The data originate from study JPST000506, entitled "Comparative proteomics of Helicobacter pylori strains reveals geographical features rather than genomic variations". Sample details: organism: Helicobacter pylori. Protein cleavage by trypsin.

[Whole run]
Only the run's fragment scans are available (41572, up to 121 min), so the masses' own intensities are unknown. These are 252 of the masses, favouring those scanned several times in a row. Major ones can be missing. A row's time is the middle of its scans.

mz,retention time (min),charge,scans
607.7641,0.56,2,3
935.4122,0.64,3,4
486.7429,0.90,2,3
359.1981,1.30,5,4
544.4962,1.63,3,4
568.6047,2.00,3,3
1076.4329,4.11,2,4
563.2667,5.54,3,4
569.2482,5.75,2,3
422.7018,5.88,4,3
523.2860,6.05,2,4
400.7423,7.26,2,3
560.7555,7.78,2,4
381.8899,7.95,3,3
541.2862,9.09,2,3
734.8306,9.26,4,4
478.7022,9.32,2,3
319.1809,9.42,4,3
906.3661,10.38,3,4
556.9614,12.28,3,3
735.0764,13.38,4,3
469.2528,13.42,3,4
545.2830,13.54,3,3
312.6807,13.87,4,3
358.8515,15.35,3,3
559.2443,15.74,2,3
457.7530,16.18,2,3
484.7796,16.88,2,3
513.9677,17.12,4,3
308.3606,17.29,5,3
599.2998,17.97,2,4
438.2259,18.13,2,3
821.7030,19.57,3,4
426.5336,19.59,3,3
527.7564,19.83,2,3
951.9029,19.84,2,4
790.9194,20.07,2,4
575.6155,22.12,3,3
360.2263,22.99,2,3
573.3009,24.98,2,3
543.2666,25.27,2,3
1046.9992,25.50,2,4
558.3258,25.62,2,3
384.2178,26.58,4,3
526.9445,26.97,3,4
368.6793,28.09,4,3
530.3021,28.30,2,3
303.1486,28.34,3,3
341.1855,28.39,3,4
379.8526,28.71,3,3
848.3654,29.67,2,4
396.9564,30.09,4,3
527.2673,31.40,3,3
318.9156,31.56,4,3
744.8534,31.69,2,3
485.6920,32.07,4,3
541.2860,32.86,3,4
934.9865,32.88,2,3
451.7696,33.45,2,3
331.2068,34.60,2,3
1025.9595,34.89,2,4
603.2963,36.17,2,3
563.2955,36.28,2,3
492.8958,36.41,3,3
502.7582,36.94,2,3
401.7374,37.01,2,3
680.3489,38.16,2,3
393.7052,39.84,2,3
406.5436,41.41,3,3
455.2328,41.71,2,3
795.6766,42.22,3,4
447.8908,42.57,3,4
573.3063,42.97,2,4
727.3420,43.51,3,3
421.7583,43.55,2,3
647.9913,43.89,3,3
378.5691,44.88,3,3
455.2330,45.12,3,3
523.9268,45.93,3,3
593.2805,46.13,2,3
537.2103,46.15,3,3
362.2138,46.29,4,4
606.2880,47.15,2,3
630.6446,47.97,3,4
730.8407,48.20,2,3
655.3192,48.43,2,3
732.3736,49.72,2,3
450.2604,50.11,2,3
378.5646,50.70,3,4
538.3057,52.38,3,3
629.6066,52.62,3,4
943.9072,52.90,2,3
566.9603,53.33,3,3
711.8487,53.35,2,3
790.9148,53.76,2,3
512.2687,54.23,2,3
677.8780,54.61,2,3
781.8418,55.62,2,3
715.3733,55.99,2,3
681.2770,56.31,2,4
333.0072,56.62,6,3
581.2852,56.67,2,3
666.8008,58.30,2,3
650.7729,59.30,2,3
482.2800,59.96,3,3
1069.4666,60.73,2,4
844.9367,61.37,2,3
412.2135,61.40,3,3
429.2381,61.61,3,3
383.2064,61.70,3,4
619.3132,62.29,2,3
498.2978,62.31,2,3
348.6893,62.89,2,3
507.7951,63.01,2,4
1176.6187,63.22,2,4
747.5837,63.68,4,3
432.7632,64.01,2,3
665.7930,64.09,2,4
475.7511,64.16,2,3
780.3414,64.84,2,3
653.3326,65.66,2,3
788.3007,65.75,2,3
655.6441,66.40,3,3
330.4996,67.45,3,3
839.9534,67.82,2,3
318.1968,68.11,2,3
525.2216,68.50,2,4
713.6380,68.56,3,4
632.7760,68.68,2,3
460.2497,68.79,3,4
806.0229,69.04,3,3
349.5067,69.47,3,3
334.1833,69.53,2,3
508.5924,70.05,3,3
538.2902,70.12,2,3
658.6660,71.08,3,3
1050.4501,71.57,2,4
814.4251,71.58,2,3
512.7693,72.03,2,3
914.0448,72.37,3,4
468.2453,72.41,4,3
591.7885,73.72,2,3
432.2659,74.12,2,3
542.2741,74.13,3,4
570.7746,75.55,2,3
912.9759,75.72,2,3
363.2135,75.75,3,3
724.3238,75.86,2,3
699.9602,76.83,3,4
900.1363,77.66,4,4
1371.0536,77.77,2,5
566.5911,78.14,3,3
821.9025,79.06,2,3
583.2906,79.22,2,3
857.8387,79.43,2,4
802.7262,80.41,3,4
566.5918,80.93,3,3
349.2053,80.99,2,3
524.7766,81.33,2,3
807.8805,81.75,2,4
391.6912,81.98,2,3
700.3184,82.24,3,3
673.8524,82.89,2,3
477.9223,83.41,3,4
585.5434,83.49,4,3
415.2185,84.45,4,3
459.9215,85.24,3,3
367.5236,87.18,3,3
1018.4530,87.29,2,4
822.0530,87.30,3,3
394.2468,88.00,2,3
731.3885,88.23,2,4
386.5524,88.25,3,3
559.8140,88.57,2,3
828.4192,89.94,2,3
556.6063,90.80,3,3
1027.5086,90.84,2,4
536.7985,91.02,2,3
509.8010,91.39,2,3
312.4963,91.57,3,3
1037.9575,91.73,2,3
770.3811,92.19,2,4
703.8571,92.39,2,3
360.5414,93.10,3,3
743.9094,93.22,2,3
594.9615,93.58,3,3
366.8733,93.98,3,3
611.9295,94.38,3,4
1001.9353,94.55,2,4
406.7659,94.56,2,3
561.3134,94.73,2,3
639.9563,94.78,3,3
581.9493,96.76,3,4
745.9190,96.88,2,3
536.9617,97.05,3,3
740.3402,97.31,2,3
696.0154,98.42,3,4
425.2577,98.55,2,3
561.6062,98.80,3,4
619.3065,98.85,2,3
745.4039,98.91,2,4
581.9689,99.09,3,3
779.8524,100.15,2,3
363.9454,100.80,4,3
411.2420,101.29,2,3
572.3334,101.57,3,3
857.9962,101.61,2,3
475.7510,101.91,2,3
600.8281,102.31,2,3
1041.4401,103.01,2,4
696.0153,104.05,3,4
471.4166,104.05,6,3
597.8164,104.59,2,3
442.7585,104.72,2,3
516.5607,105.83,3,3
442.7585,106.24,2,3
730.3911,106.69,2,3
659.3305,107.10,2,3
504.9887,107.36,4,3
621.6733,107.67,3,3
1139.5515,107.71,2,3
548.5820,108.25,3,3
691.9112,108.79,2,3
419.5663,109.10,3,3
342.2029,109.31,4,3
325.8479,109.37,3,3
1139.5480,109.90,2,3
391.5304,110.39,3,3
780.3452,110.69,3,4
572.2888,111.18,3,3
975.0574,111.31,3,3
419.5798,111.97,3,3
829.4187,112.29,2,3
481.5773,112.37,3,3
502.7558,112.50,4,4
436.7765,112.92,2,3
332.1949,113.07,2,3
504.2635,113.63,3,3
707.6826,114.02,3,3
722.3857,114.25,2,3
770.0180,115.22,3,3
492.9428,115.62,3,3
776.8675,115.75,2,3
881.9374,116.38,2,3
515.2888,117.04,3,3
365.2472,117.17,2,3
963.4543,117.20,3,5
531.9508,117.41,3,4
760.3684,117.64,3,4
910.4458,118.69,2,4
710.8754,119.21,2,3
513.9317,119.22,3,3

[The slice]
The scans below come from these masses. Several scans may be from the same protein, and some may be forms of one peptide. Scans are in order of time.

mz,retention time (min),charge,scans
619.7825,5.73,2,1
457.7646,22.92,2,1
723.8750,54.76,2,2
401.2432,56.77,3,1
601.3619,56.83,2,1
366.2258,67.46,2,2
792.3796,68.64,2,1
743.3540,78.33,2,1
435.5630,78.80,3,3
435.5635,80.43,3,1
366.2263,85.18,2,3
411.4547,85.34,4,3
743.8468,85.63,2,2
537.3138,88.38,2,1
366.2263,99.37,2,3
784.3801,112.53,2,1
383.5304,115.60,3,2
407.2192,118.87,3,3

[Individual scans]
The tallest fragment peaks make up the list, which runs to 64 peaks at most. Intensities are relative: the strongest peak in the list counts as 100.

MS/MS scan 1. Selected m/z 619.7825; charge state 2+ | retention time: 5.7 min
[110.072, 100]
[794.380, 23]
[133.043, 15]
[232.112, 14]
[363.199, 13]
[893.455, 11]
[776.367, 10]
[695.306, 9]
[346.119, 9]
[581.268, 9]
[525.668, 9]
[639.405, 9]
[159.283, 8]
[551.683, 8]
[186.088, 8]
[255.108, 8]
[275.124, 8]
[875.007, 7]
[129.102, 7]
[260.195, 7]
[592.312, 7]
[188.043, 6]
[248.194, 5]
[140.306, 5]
Matched peaks: y2 +IK (260.195) | y7 (893.455) | b3 +ESE (346.119) | y1-H2O (129.102) | C(cam) immonium (133.043)
Assignment: ESEKSC[Carbamidomethyl]EEIK, 45%
From: Dihydroneopterin aldolase (DB721_03475, A0A7Z6SSQ3), if the peptide is right

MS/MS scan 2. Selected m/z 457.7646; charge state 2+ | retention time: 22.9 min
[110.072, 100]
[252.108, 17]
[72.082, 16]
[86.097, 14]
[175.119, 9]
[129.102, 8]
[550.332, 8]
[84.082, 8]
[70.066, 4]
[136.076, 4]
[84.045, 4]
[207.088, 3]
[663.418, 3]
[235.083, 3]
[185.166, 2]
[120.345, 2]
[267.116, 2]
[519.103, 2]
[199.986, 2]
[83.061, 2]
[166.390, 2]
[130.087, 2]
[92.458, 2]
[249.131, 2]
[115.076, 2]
Matched peaks: y1 +R (175.119) | y4 +LYV (550.332) | y5 +I (663.418) | b2 +HN (252.108) | b2-NH3 (235.083) | V immonium (72.082) | L/I immonium (86.097) | H immonium (110.072) | Y immonium (136.076)
Assignment: HNILYVR, 85%
From: Lipoprotein (C2R72_00510, A0A2T6VYE5)

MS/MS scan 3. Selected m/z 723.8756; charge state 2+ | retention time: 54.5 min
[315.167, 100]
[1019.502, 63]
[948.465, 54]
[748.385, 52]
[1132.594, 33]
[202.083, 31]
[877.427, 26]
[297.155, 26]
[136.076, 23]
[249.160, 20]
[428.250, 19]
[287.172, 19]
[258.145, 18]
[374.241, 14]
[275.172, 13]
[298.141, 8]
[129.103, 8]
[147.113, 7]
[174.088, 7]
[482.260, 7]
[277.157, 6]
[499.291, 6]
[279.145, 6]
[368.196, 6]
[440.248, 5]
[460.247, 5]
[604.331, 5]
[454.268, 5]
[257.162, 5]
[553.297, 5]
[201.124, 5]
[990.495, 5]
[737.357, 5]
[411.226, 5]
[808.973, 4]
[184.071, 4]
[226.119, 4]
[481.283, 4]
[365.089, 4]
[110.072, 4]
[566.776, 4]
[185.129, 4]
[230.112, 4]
Matched peaks: y1 +K (147.113) | y2 +Q (275.172) | y3 +V (374.241) | y5 +TE (604.331) | y7 +GS (748.385) | y8 +E (877.427) | y9 +A (948.465) | y10 +A (1019.502) | y11 +L (1132.594) | b2 +NS (202.083) | b3 +L (315.167) | b4 +L (428.250) | b5 +A (499.291) | y1-H2O (129.103) | y2-H2O (257.162) | y2-NH3 (258.145) | b2-H2O (184.071) | b3-H2O (297.155) | b3-NH3 (298.141) | b4-NH3 (411.226) | b5-NH3 (482.260) | b6-NH3 (553.297) | a2 (174.088) | a3 (287.172) | int. LA (185.129) | int. SL (201.124)
Assignment: NSLLAAEGSTEVQK, 99%
From: Outer membrane protein (AM496_06810, A0ABD4B4A8)

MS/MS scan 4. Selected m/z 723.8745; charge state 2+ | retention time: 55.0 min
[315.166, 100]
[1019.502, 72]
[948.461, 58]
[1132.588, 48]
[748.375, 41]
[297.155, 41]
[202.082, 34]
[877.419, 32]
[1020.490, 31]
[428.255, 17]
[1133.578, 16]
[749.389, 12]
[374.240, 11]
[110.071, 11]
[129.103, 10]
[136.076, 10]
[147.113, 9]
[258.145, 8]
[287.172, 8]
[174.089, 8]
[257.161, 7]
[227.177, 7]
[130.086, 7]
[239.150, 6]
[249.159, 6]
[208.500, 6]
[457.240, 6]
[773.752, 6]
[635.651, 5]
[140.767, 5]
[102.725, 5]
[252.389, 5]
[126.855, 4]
Same precursor as scan 3. Recurring here: that scan's b4, y1, y3, y7, y8, y9, y10 and y11.
Matched peaks: y1 +K (147.113) | y3 +VQ (374.240) | y7 (748.375) | y8 +E (877.419) | y9 +A (948.461) | y10 +A (1019.502) | y11 +L (1132.588) | b2 +NS (202.082) | b3 +L (315.166) | b4 +L (428.255) | y1-H2O (129.103) | y1-NH3 (130.086) | y2-H2O (257.161) | y2-NH3 (258.145) | b3-H2O (297.155) | a2 (174.089) | a3 (287.172) | int. LL (227.177)
Assignment: NSLLAAEGSTEVQK, 99%
From: Outer membrane protein (AM496_06810, A0ABD4B4A8)

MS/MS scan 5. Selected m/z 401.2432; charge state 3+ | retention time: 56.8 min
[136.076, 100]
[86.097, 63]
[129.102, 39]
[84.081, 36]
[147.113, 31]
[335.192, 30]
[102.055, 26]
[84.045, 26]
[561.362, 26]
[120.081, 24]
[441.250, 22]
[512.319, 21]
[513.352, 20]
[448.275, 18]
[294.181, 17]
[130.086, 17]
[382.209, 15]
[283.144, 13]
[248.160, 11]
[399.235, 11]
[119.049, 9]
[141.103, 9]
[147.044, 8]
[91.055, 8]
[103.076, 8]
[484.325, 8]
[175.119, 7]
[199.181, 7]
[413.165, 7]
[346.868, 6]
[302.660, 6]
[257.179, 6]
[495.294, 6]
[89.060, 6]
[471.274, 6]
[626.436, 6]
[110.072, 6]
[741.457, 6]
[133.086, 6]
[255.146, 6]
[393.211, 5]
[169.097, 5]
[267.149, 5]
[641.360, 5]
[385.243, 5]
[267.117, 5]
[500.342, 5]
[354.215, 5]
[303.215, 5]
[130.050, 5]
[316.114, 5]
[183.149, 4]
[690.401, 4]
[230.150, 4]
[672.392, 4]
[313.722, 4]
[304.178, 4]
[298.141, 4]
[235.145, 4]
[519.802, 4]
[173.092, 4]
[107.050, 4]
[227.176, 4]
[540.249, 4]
Matched peaks: y1 +K (147.113) | y2 +T (248.160) | y3 +S (335.192) | y4 +I (448.275) | y5 +L (561.362) | y6 +E (690.401) | b4 (399.235) | b5 +I (512.319) | b6 +E (641.360) | y1-H2O (129.102) | y1-NH3 (130.086) | y2-H2O (230.150) | y6-H2O (672.392) | b4-NH3 (382.209) | b5-NH3 (495.294) | a5 (484.325) | E-H2O immonium (84.045) | K-NH3 immonium (84.081) | L/I immonium (86.097) | E immonium (102.055)
Assignment: KVGNIELISTK, 99%
From: Apolipoprotein N-acyltransferase (HG562_00840, A0AAE7P6R7)

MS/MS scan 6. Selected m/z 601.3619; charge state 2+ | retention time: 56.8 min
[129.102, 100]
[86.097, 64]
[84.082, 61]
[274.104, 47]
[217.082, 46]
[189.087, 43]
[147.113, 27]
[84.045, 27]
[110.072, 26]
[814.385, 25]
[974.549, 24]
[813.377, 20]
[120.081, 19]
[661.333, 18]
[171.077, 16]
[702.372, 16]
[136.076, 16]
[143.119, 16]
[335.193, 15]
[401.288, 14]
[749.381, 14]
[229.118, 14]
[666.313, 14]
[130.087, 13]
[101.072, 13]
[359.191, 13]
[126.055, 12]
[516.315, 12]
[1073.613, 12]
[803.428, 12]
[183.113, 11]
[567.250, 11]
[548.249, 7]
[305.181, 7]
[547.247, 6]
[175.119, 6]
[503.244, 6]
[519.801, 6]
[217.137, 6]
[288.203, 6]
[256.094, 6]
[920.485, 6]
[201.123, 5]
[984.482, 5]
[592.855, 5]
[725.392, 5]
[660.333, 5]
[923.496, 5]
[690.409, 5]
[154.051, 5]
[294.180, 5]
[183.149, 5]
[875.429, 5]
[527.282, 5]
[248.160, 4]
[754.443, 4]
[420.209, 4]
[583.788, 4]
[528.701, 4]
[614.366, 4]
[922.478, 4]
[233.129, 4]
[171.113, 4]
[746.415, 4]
The same neutral mass as scan 5, in a different charge state and at about the same time. Shared peaks include that scan's y1, y2, y3 and y6.
Matched peaks: y1 +K (147.113) | y2 +T (248.160) | y3 +S (335.193) | y6 +ELI (690.409) | y9 +GNI (974.549) | y10 +V (1073.613) | b7 (754.443) | y1-H2O (129.102) | y1-NH3 (130.087) | b10-NH3++ (519.801) | precursor-NH3++ (592.855) | E-H2O immonium (84.045) | K-NH3 immonium (84.082) | L/I immonium (86.097)
Assignment: KVGNIELISTK, 99%
From: Apolipoprotein N-acyltransferase (HG562_00840, A0AAE7P6R7)
Likely interfering peptide: SEGIFVM[Oxidation]DASK (2+), giving b2 (217.082) | b3 (274.104) | y3 (305.181) | y4 (420.209) | y6 (666.313) | y7 (813.377)

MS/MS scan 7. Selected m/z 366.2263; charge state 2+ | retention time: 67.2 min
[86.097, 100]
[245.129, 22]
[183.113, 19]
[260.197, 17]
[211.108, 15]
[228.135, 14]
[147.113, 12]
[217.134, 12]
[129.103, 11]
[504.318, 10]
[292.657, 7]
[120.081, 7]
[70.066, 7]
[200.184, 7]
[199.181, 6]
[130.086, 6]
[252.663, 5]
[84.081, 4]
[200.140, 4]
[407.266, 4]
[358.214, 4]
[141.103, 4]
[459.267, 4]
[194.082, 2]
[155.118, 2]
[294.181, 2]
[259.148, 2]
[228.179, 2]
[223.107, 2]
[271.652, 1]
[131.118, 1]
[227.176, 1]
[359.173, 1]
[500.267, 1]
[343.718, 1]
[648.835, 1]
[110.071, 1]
Matched peaks: no assignments
Assignment: unknown

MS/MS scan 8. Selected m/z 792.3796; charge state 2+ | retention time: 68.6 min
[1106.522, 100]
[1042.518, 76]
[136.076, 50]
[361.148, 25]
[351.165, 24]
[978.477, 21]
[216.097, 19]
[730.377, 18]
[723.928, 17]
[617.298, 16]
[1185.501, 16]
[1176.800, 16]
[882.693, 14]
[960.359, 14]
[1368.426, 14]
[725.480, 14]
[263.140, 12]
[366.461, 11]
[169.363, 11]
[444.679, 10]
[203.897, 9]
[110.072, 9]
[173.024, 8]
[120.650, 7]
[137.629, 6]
Matched peaks: y5 (617.298) | y6 +I (730.377) | y10 (1106.522) | b3 +GAS (216.097) | y10-CH4SO (1042.518) | b4-H2O (361.148) | int. YV (263.140) | Y immonium (136.076)
Assignment: GASYVGATM[Oxidation]INDNVR, 90%
From: Lipoprotein (C2R72_00510, A0A2T6VYE5)

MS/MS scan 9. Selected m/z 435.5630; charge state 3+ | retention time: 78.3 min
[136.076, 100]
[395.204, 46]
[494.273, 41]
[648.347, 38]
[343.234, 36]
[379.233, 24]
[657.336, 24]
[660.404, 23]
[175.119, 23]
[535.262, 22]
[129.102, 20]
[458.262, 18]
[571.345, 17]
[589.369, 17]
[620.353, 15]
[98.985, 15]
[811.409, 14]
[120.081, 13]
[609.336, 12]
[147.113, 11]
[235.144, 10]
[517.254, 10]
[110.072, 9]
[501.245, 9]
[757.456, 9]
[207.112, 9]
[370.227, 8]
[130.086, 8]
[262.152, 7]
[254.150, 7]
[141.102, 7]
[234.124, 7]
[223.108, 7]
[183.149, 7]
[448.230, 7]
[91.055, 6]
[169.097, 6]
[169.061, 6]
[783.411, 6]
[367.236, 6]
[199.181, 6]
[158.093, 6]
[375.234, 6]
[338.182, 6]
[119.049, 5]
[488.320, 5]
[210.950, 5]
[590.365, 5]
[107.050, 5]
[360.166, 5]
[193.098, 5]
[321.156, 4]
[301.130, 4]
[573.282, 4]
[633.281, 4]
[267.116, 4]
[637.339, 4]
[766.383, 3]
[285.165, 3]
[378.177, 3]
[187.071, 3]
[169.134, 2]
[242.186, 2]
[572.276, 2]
Matched peaks: y1 +R (175.119) | y2 +Y (338.182) | y3 +G (395.204) | y4 +V (494.273) | y5 +Y (657.336) | b2 +RQ (285.165) | b3 +Y (448.230) | b4 +S (535.262) | b5 +L (648.347) | b6 +Y (811.409) | y1-NH3 (158.093) | y2-NH3 (321.156) | y3-NH3 (378.177) | b4-H2O (517.254) | a5 (620.353) | a6 (783.411) | Y immonium (136.076)
Assignment: RQYSLYVGYR, 99%
From: Outer membrane protein (AM496_06810, A0ABD4B4A8)

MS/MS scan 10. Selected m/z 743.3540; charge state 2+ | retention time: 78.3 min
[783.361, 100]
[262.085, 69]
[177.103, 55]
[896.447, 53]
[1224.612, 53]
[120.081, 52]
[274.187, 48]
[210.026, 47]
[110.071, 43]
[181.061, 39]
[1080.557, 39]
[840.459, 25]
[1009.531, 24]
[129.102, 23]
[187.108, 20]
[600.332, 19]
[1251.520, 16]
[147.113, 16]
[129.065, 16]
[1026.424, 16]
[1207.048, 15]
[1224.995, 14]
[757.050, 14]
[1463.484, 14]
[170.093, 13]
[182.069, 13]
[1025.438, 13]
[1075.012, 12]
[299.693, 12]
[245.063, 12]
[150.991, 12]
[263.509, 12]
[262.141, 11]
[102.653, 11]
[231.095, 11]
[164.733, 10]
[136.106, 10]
Matched peaks: y1 +K (147.113) | y8 (783.361) | y9 +I (896.447) | y10 +L (1009.531) | y11 +A (1080.557) | y13 +GS (1224.612) | b2 +NM[Oxidation] (262.085) | y1-H2O (129.102) | F immonium (120.081)
Assignment: NM[Oxidation]GSALIGNGFSSSK, 90%
From: Cag pathogenicity island protein (F7218_05070, A0A7K1P177)

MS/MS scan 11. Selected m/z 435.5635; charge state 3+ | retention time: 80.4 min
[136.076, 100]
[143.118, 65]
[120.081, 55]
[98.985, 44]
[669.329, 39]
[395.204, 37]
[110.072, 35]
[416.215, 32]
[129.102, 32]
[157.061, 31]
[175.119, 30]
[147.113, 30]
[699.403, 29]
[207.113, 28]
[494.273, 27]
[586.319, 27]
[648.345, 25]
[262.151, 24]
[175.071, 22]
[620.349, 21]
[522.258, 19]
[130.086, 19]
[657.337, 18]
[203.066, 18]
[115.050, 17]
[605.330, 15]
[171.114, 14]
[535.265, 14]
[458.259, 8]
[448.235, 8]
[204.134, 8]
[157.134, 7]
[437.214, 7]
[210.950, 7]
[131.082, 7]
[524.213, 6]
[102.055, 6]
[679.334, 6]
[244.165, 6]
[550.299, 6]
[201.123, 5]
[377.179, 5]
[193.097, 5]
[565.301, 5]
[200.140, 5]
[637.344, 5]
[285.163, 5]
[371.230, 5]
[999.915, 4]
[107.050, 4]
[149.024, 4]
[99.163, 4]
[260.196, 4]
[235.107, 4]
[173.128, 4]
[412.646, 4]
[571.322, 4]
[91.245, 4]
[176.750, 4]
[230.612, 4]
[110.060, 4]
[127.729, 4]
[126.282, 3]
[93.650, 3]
Same precursor as scan 9, but 2 min later. Recurring here: scan 9's b2, b3, b4, b5, y1, y3, y4 and y5.
Matched peaks: y1 +R (175.119) | y3 +GY (395.204) | y4 +V (494.273) | y5 +Y (657.337) | b2 +RQ (285.163) | b3 +Y (448.235) | b4 +S (535.265) | b5 +L (648.345) | a5 (620.349) | Y immonium (136.076)
Assignment: RQYSLYVGYR, 99%
From: Outer membrane protein (AM496_06810, A0ABD4B4A8)

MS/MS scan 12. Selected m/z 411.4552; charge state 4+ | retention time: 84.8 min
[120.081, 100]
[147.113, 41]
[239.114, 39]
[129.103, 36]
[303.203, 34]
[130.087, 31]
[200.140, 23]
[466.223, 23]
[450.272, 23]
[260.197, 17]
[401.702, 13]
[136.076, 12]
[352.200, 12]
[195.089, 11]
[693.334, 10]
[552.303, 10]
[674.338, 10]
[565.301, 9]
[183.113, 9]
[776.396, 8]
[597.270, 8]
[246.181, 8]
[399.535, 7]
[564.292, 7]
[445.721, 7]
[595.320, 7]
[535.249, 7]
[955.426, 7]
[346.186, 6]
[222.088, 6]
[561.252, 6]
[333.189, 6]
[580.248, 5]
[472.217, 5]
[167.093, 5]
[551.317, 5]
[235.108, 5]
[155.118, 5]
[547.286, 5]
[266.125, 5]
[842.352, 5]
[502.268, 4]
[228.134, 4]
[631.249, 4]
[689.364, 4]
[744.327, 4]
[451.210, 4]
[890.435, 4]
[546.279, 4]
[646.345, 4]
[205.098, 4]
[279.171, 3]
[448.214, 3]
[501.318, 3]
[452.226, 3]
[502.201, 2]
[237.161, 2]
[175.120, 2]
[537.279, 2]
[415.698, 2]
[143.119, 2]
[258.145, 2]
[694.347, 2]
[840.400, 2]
Matched peaks: y1 +K (147.113) | y2 +V (246.181) | y3 +G (303.203) | y4 +F (450.272) | y5 +D (565.301) | b2 +TH (239.114) | b3 +I (352.200) | b5 +GQ (537.279) | b6 +H (674.338) | b7++ +Q (401.702) | b8++ +E (466.223) | b10++ +FD (597.270) | y1-H2O (129.103) | y1-NH3 (130.087) | y5-H2O (547.286) | a6 (646.345) | int. FG (205.098) | int. QH (266.125) | F immonium (120.081)
Assignment: THIGQHQEFDFGVK, 99%
From: Outer membrane protein (AM496_06810, A0ABD4B4A8)
Likely interfering peptide: NLLNSHYEIK (3+), giving b2 (228.134) | y2 (260.197) | y4 (552.303) | y5 (689.364) | y6 (776.396) | y7 (890.435)

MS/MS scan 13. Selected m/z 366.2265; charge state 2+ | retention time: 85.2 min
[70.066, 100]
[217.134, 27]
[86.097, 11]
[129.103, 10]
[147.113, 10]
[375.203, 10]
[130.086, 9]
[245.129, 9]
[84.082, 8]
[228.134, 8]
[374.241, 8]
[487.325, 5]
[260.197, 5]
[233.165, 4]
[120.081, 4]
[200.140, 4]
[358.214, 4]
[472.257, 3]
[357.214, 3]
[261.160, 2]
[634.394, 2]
Matched peaks: y1 +K (147.113) | y2 +L (260.197) | b3 +AVG (228.134) | b4 +F (375.203) | b5 +P (472.257) | y1-H2O (129.103) | y1-NH3 (130.086) | a3 (200.140) | int. FP-CO (217.134) | int. FP (245.129) | int. FPL (358.214) | P immonium (70.066) | K-NH3 immonium (84.082) | L/I immonium (86.097) | F immonium (120.081)
Assignment: AVGFPLK, 55%; or PVFAGIK, 5%
The evidence is split between these peptides.
From: Cytotoxin-associated protein A (cagA, E2DS11), if the peptide is right

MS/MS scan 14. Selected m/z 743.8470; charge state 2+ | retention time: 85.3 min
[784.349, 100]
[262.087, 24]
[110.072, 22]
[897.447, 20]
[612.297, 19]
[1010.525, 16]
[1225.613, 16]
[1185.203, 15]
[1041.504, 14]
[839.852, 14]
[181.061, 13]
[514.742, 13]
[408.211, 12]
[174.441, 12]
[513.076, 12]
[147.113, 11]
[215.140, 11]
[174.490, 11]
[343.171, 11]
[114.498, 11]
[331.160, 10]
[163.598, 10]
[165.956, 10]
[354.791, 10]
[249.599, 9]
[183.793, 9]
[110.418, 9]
Against scan 10, this peptide measures about 0.99 Da heavier. Shared peaks include scan 10's b2 and y1. Shifted by that mass: that scan's y8 to 784.349, y10 to 1010.525, y13 to 1225.613.
Matched peaks: y1 +K (147.113) | y4 +SSS (408.211) | y6 +GF (612.297) | y8 +GN[Deamidated] (784.349) | y10 +LI (1010.525) | y13 +GSA (1225.613) | b2 +NM[Oxidation] (262.087)
Assignment: NM[Oxidation]GSALIGN[Deamidated]GFSSSK, 98%
From: Cag pathogenicity island protein (F7218_05070, A0A7K1P177)

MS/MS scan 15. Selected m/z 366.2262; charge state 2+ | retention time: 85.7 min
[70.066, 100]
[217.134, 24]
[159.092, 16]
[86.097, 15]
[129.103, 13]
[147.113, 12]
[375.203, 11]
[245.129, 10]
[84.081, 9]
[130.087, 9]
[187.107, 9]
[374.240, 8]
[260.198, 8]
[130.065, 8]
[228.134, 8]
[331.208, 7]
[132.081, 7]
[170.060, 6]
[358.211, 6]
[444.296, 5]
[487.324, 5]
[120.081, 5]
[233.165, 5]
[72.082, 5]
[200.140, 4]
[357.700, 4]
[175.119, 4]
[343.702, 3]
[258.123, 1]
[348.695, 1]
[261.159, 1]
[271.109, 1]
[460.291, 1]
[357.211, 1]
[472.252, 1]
Matched peaks: y1 +K (147.113) | y2 +L (260.198) | b3 +AVG (228.134) | b4 +F (375.203) | b5 +P (472.252) | y1-H2O (129.103) | y1-NH3 (130.087) | a3 (200.140) | int. FP-CO (217.134) | int. FP (245.129) | int. FPL (358.211) | P immonium (70.066) | V immonium (72.082) | K-NH3 immonium (84.081) | L/I immonium (86.097) | F immonium (120.081)
Assignment: AVGFPLK, 30%
From: Cytotoxin-associated protein A (cagA, E2DS11), if the peptide is right

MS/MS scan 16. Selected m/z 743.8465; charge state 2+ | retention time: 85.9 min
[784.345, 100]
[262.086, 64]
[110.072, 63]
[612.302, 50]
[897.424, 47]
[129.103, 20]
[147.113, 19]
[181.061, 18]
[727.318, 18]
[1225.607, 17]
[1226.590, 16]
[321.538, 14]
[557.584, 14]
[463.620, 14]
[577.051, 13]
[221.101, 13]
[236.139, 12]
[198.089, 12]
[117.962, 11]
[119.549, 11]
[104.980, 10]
The same precursor as scan 14. Shared peaks include that scan's b2, y1, y6, y8 and y13.
Matched peaks: y1 +K (147.113) | y6 (612.302) | y7 +N[Deamidated] (727.318) | y8 +G (784.345) | y9 +I (897.424) | y13 (1225.607) | b2 +NM[Oxidation] (262.086) | y1-H2O (129.103) | b2-CH4SO (198.089)
Assignment: NM[Oxidation]GSALIGN[Deamidated]GFSSSK, 90%
From: Cag pathogenicity island protein (F7218_05070, A0A7K1P177)

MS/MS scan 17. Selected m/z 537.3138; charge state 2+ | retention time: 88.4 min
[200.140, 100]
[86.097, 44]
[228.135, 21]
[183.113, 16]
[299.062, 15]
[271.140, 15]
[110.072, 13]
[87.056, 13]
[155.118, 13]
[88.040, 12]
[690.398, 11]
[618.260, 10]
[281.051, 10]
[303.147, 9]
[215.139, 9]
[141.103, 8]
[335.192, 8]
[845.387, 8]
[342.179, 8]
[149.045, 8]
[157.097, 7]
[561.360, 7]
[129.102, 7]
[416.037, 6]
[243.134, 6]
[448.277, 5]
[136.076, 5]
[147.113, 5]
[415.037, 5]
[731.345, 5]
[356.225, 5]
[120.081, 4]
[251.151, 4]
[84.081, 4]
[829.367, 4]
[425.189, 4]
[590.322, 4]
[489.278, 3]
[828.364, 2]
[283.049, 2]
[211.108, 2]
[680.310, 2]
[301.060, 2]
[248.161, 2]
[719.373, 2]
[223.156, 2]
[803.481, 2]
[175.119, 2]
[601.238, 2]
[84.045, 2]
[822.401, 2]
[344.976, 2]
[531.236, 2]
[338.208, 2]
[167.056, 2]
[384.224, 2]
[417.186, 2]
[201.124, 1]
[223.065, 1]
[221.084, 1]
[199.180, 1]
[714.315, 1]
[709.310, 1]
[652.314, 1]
Relative to scan 5, this peptide measures about 128.09 Da lighter. Recurring here: that scan's y1, y2, y3, y4, y5 and y6. Shifted by that mass: that scan's b4 to 271.140 (b3 here), b5 to 384.224 (b4 here).
Matched peaks: y1 +K (147.113) | y2 +T (248.161) | y3 +S (335.192) | y4 +I (448.277) | y5 +L (561.360) | y6 +E (690.398) | y7 +I (803.481) | b2 +VG (157.097) | b3 +N (271.140) | b4 +I (384.224) | a2 (129.102) | E-H2O immonium (84.045) | K-NH3 immonium (84.081) | L/I immonium (86.097) | N immonium (87.056)
Assignment: VGNIELISTK, 99%
From: Apolipoprotein N-acyltransferase (HG562_00840, A0AAE7P6R7)
Likely interfering peptide: NINLSNNHF (2+), giving b2 (228.135) | y2 (303.147) | b3 (342.179) | y3 (417.186) | y5 (618.260) | y6 (731.345) | y7 (845.387)

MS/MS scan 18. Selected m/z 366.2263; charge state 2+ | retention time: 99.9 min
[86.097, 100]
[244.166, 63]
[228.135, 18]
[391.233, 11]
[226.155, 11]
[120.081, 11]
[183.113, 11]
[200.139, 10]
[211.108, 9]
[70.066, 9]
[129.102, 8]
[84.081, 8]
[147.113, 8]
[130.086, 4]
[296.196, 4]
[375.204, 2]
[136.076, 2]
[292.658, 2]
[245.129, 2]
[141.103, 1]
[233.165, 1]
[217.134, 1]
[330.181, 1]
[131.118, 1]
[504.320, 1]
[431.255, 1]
Matched peaks: no assignments
Assignment: no reliable match

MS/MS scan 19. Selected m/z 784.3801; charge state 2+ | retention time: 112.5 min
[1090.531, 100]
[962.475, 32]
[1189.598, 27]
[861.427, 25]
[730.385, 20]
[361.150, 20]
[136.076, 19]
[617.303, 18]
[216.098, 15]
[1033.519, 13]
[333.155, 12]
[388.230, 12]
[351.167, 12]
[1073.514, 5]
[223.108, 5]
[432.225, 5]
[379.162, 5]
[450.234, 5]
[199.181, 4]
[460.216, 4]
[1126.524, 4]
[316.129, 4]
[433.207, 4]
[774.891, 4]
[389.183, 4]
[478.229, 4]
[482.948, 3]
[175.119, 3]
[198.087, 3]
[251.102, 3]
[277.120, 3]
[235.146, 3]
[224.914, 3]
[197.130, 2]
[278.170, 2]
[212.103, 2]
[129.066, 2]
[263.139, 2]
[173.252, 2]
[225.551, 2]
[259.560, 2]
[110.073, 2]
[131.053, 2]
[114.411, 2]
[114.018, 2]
Compared with scan 8, this peptide measures about 16.00 Da lighter. The peaks in common include that scan's b3, y5 and y6. Shifted by that mass: that scan's y10 to 1090.531.
Matched peaks: y1 +R (175.119) | y3 +NV (388.230) | y5 +ND (617.303) | y6 +I (730.385) | y7 +M (861.427) | y8 +T (962.475) | y9 +A (1033.519) | y10 +G (1090.531) | y11 +V (1189.598) | b2 +GA (129.066) | b3 +S (216.098) | b4 +Y (379.162) | b5 +V (478.229) | y10-NH3 (1073.514) | b3-H2O (198.087) | b4-H2O (361.150) | b5-H2O (460.216) | a4 (351.167) | a5 (450.234) | int. SY-CO (223.108) | int. YV-CO (235.146) | int. SY (251.102) | int. YV (263.139) | Y immonium (136.076)
Assignment: GASYVGATMINDNVR, 99%
From: Lipoprotein (C2R72_00510, A0A2T6VYE5)

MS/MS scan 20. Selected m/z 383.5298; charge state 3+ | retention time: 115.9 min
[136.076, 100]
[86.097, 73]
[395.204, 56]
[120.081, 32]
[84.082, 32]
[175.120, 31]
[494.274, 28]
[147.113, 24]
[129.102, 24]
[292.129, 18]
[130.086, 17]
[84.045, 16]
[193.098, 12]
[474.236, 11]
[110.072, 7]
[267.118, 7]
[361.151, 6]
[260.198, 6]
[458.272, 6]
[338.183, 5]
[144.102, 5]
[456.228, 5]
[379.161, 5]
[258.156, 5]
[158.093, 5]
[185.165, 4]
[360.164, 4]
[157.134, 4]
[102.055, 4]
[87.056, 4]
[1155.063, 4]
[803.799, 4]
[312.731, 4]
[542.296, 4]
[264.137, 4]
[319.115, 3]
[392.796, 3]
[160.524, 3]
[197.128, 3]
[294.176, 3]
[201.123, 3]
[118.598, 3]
Against scan 9, this peptide measures about 156.10 Da lighter. Shared peaks include scan 9's y1, y2, y3 and y4. Moved by the same mass: that scan's b3 to 292.129 (b2 here), b4 to 379.161 (b3 here).
Matched peaks: y1 +R (175.120) | y2 +Y (338.183) | y3 +G (395.204) | y4 +V (494.274) | b2 +QY (292.129) | b3 +S (379.161) | y1-NH3 (158.093) | b3-H2O (361.151) | b4-H2O (474.236) | a2 (264.137) | int. SL (201.123) | Q-NH3 immonium (84.045) | L/I immonium (86.097) | Y immonium (136.076)
Assignment: QYSLYVGYR, 99%
From: Outer membrane protein (AM496_06810, A0ABD4B4A8)

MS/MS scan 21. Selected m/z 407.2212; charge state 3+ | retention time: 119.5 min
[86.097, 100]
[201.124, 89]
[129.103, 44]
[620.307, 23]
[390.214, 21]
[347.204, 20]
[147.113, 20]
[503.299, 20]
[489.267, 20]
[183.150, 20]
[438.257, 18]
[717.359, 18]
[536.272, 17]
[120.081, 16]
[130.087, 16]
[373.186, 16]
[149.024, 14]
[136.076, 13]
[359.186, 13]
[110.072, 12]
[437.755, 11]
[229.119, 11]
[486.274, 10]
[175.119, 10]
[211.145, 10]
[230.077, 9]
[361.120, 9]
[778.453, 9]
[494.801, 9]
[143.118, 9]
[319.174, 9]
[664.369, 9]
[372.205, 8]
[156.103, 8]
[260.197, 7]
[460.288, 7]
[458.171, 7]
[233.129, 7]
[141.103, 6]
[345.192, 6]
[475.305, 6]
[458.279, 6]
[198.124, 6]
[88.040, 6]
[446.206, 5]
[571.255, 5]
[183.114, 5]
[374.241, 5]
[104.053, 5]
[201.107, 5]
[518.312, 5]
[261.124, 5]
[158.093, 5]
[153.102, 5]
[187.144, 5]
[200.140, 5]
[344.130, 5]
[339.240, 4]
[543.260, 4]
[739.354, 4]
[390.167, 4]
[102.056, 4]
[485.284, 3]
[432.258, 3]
Matched peaks: y1 +K (147.113) | y2 +I (260.197) | y3 +N (374.241) | y4 +D (489.267) | y5 +M (620.307) | y6 +P (717.359) | y6++ (359.186) | b3 +KFN (390.214) | b4 +L (503.299) | y1-H2O (129.103) | y1-NH3 (130.087) | b3-H2O (372.205) | b3-NH3 (373.186) | b4-H2O (485.284) | b4-NH3 (486.274) | a4 (475.305) | int. PMD (344.130) | int. MDN (361.120) | int. PMDN (458.171) | int. PMDNI (571.255) | L/I immonium (86.097) | D immonium (88.040) | M immonium (104.053) | F immonium (120.081)
Assignment: KFNLPMDNIK, 99%
From: Cag pathogenicity island protein (F7218_05070, A0A7K1P177)

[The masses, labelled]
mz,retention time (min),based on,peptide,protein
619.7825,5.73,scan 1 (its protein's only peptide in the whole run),ESEKSC[Carbamidomethyl]EEIK (only a guess),"Dihydroneopterin aldolase (A0A7Z6SSQ3), if the peptide is right (rests on one peptide)"
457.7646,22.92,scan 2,HNILYVR,Lipoprotein (A0A2T6VYE5)
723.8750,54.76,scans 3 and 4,NSLLAAEGSTEVQK,Outer membrane protein (A0ABD4B4A8)
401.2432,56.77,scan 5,KVGNIELISTK,Apolipoprotein N-acyltransferase (A0AAE7P6R7)
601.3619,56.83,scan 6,KVGNIELISTK,Apolipoprotein N-acyltransferase (A0AAE7P6R7)
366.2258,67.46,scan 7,unknown,-
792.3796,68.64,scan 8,GASYVGATM[Oxidation]INDNVR,Lipoprotein (A0A2T6VYE5)
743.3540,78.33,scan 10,NM[Oxidation]GSALIGNGFSSSK,Cag pathogenicity island protein (A0A7K1P177)
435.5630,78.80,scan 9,RQYSLYVGYR,Outer membrane protein (A0ABD4B4A8)
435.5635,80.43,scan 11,RQYSLYVGYR,Outer membrane protein (A0ABD4B4A8)
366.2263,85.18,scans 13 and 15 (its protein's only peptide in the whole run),AVGFPLK (uncertain),"cagA, if the peptide is right (rests on one peptide)"
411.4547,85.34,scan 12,THIGQHQEFDFGVK,Outer membrane protein (A0ABD4B4A8)
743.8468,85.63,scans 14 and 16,NM[Oxidation]GSALIGN[Deamidated]GFSSSK,Cag pathogenicity island protein (A0A7K1P177)
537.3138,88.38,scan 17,VGNIELISTK,Apolipoprotein N-acyltransferase (A0AAE7P6R7)
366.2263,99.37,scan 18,unknown,-
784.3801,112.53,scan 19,GASYVGATMINDNVR,Lipoprotein (A0A2T6VYE5)
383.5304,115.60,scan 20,QYSLYVGYR,Outer membrane protein (A0ABD4B4A8)
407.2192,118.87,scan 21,KFNLPMDNIK,Cag pathogenicity island protein (A0A7K1P177)

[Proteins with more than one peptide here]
- Scans 2, 8 and 19: 2 peptides of Lipoprotein (C2R72_00510, A0A2T6VYE5). These scans cover residues 96-110 and 451-457 of its 469 residues.
- Scans 3, 4, 9, 11, 12 and 20: 4 peptides of Outer membrane protein (AM496_06810, A0ABD4B4A8). These scans cover residues 18-31, 225-238 and 258-267 of its 270 residues.
- Scans 5, 6 and 17: 2 peptides of Apolipoprotein N-acyltransferase (HG562_00840, A0AAE7P6R7). These scans cover residues 194-204 of its 424 residues.
- Scans 10, 14, 16 and 21: 2 peptides of Cag pathogenicity island protein (F7218_05070, A0A7K1P177). These scans cover residues 78-87 and 103-117 of its 132 residues.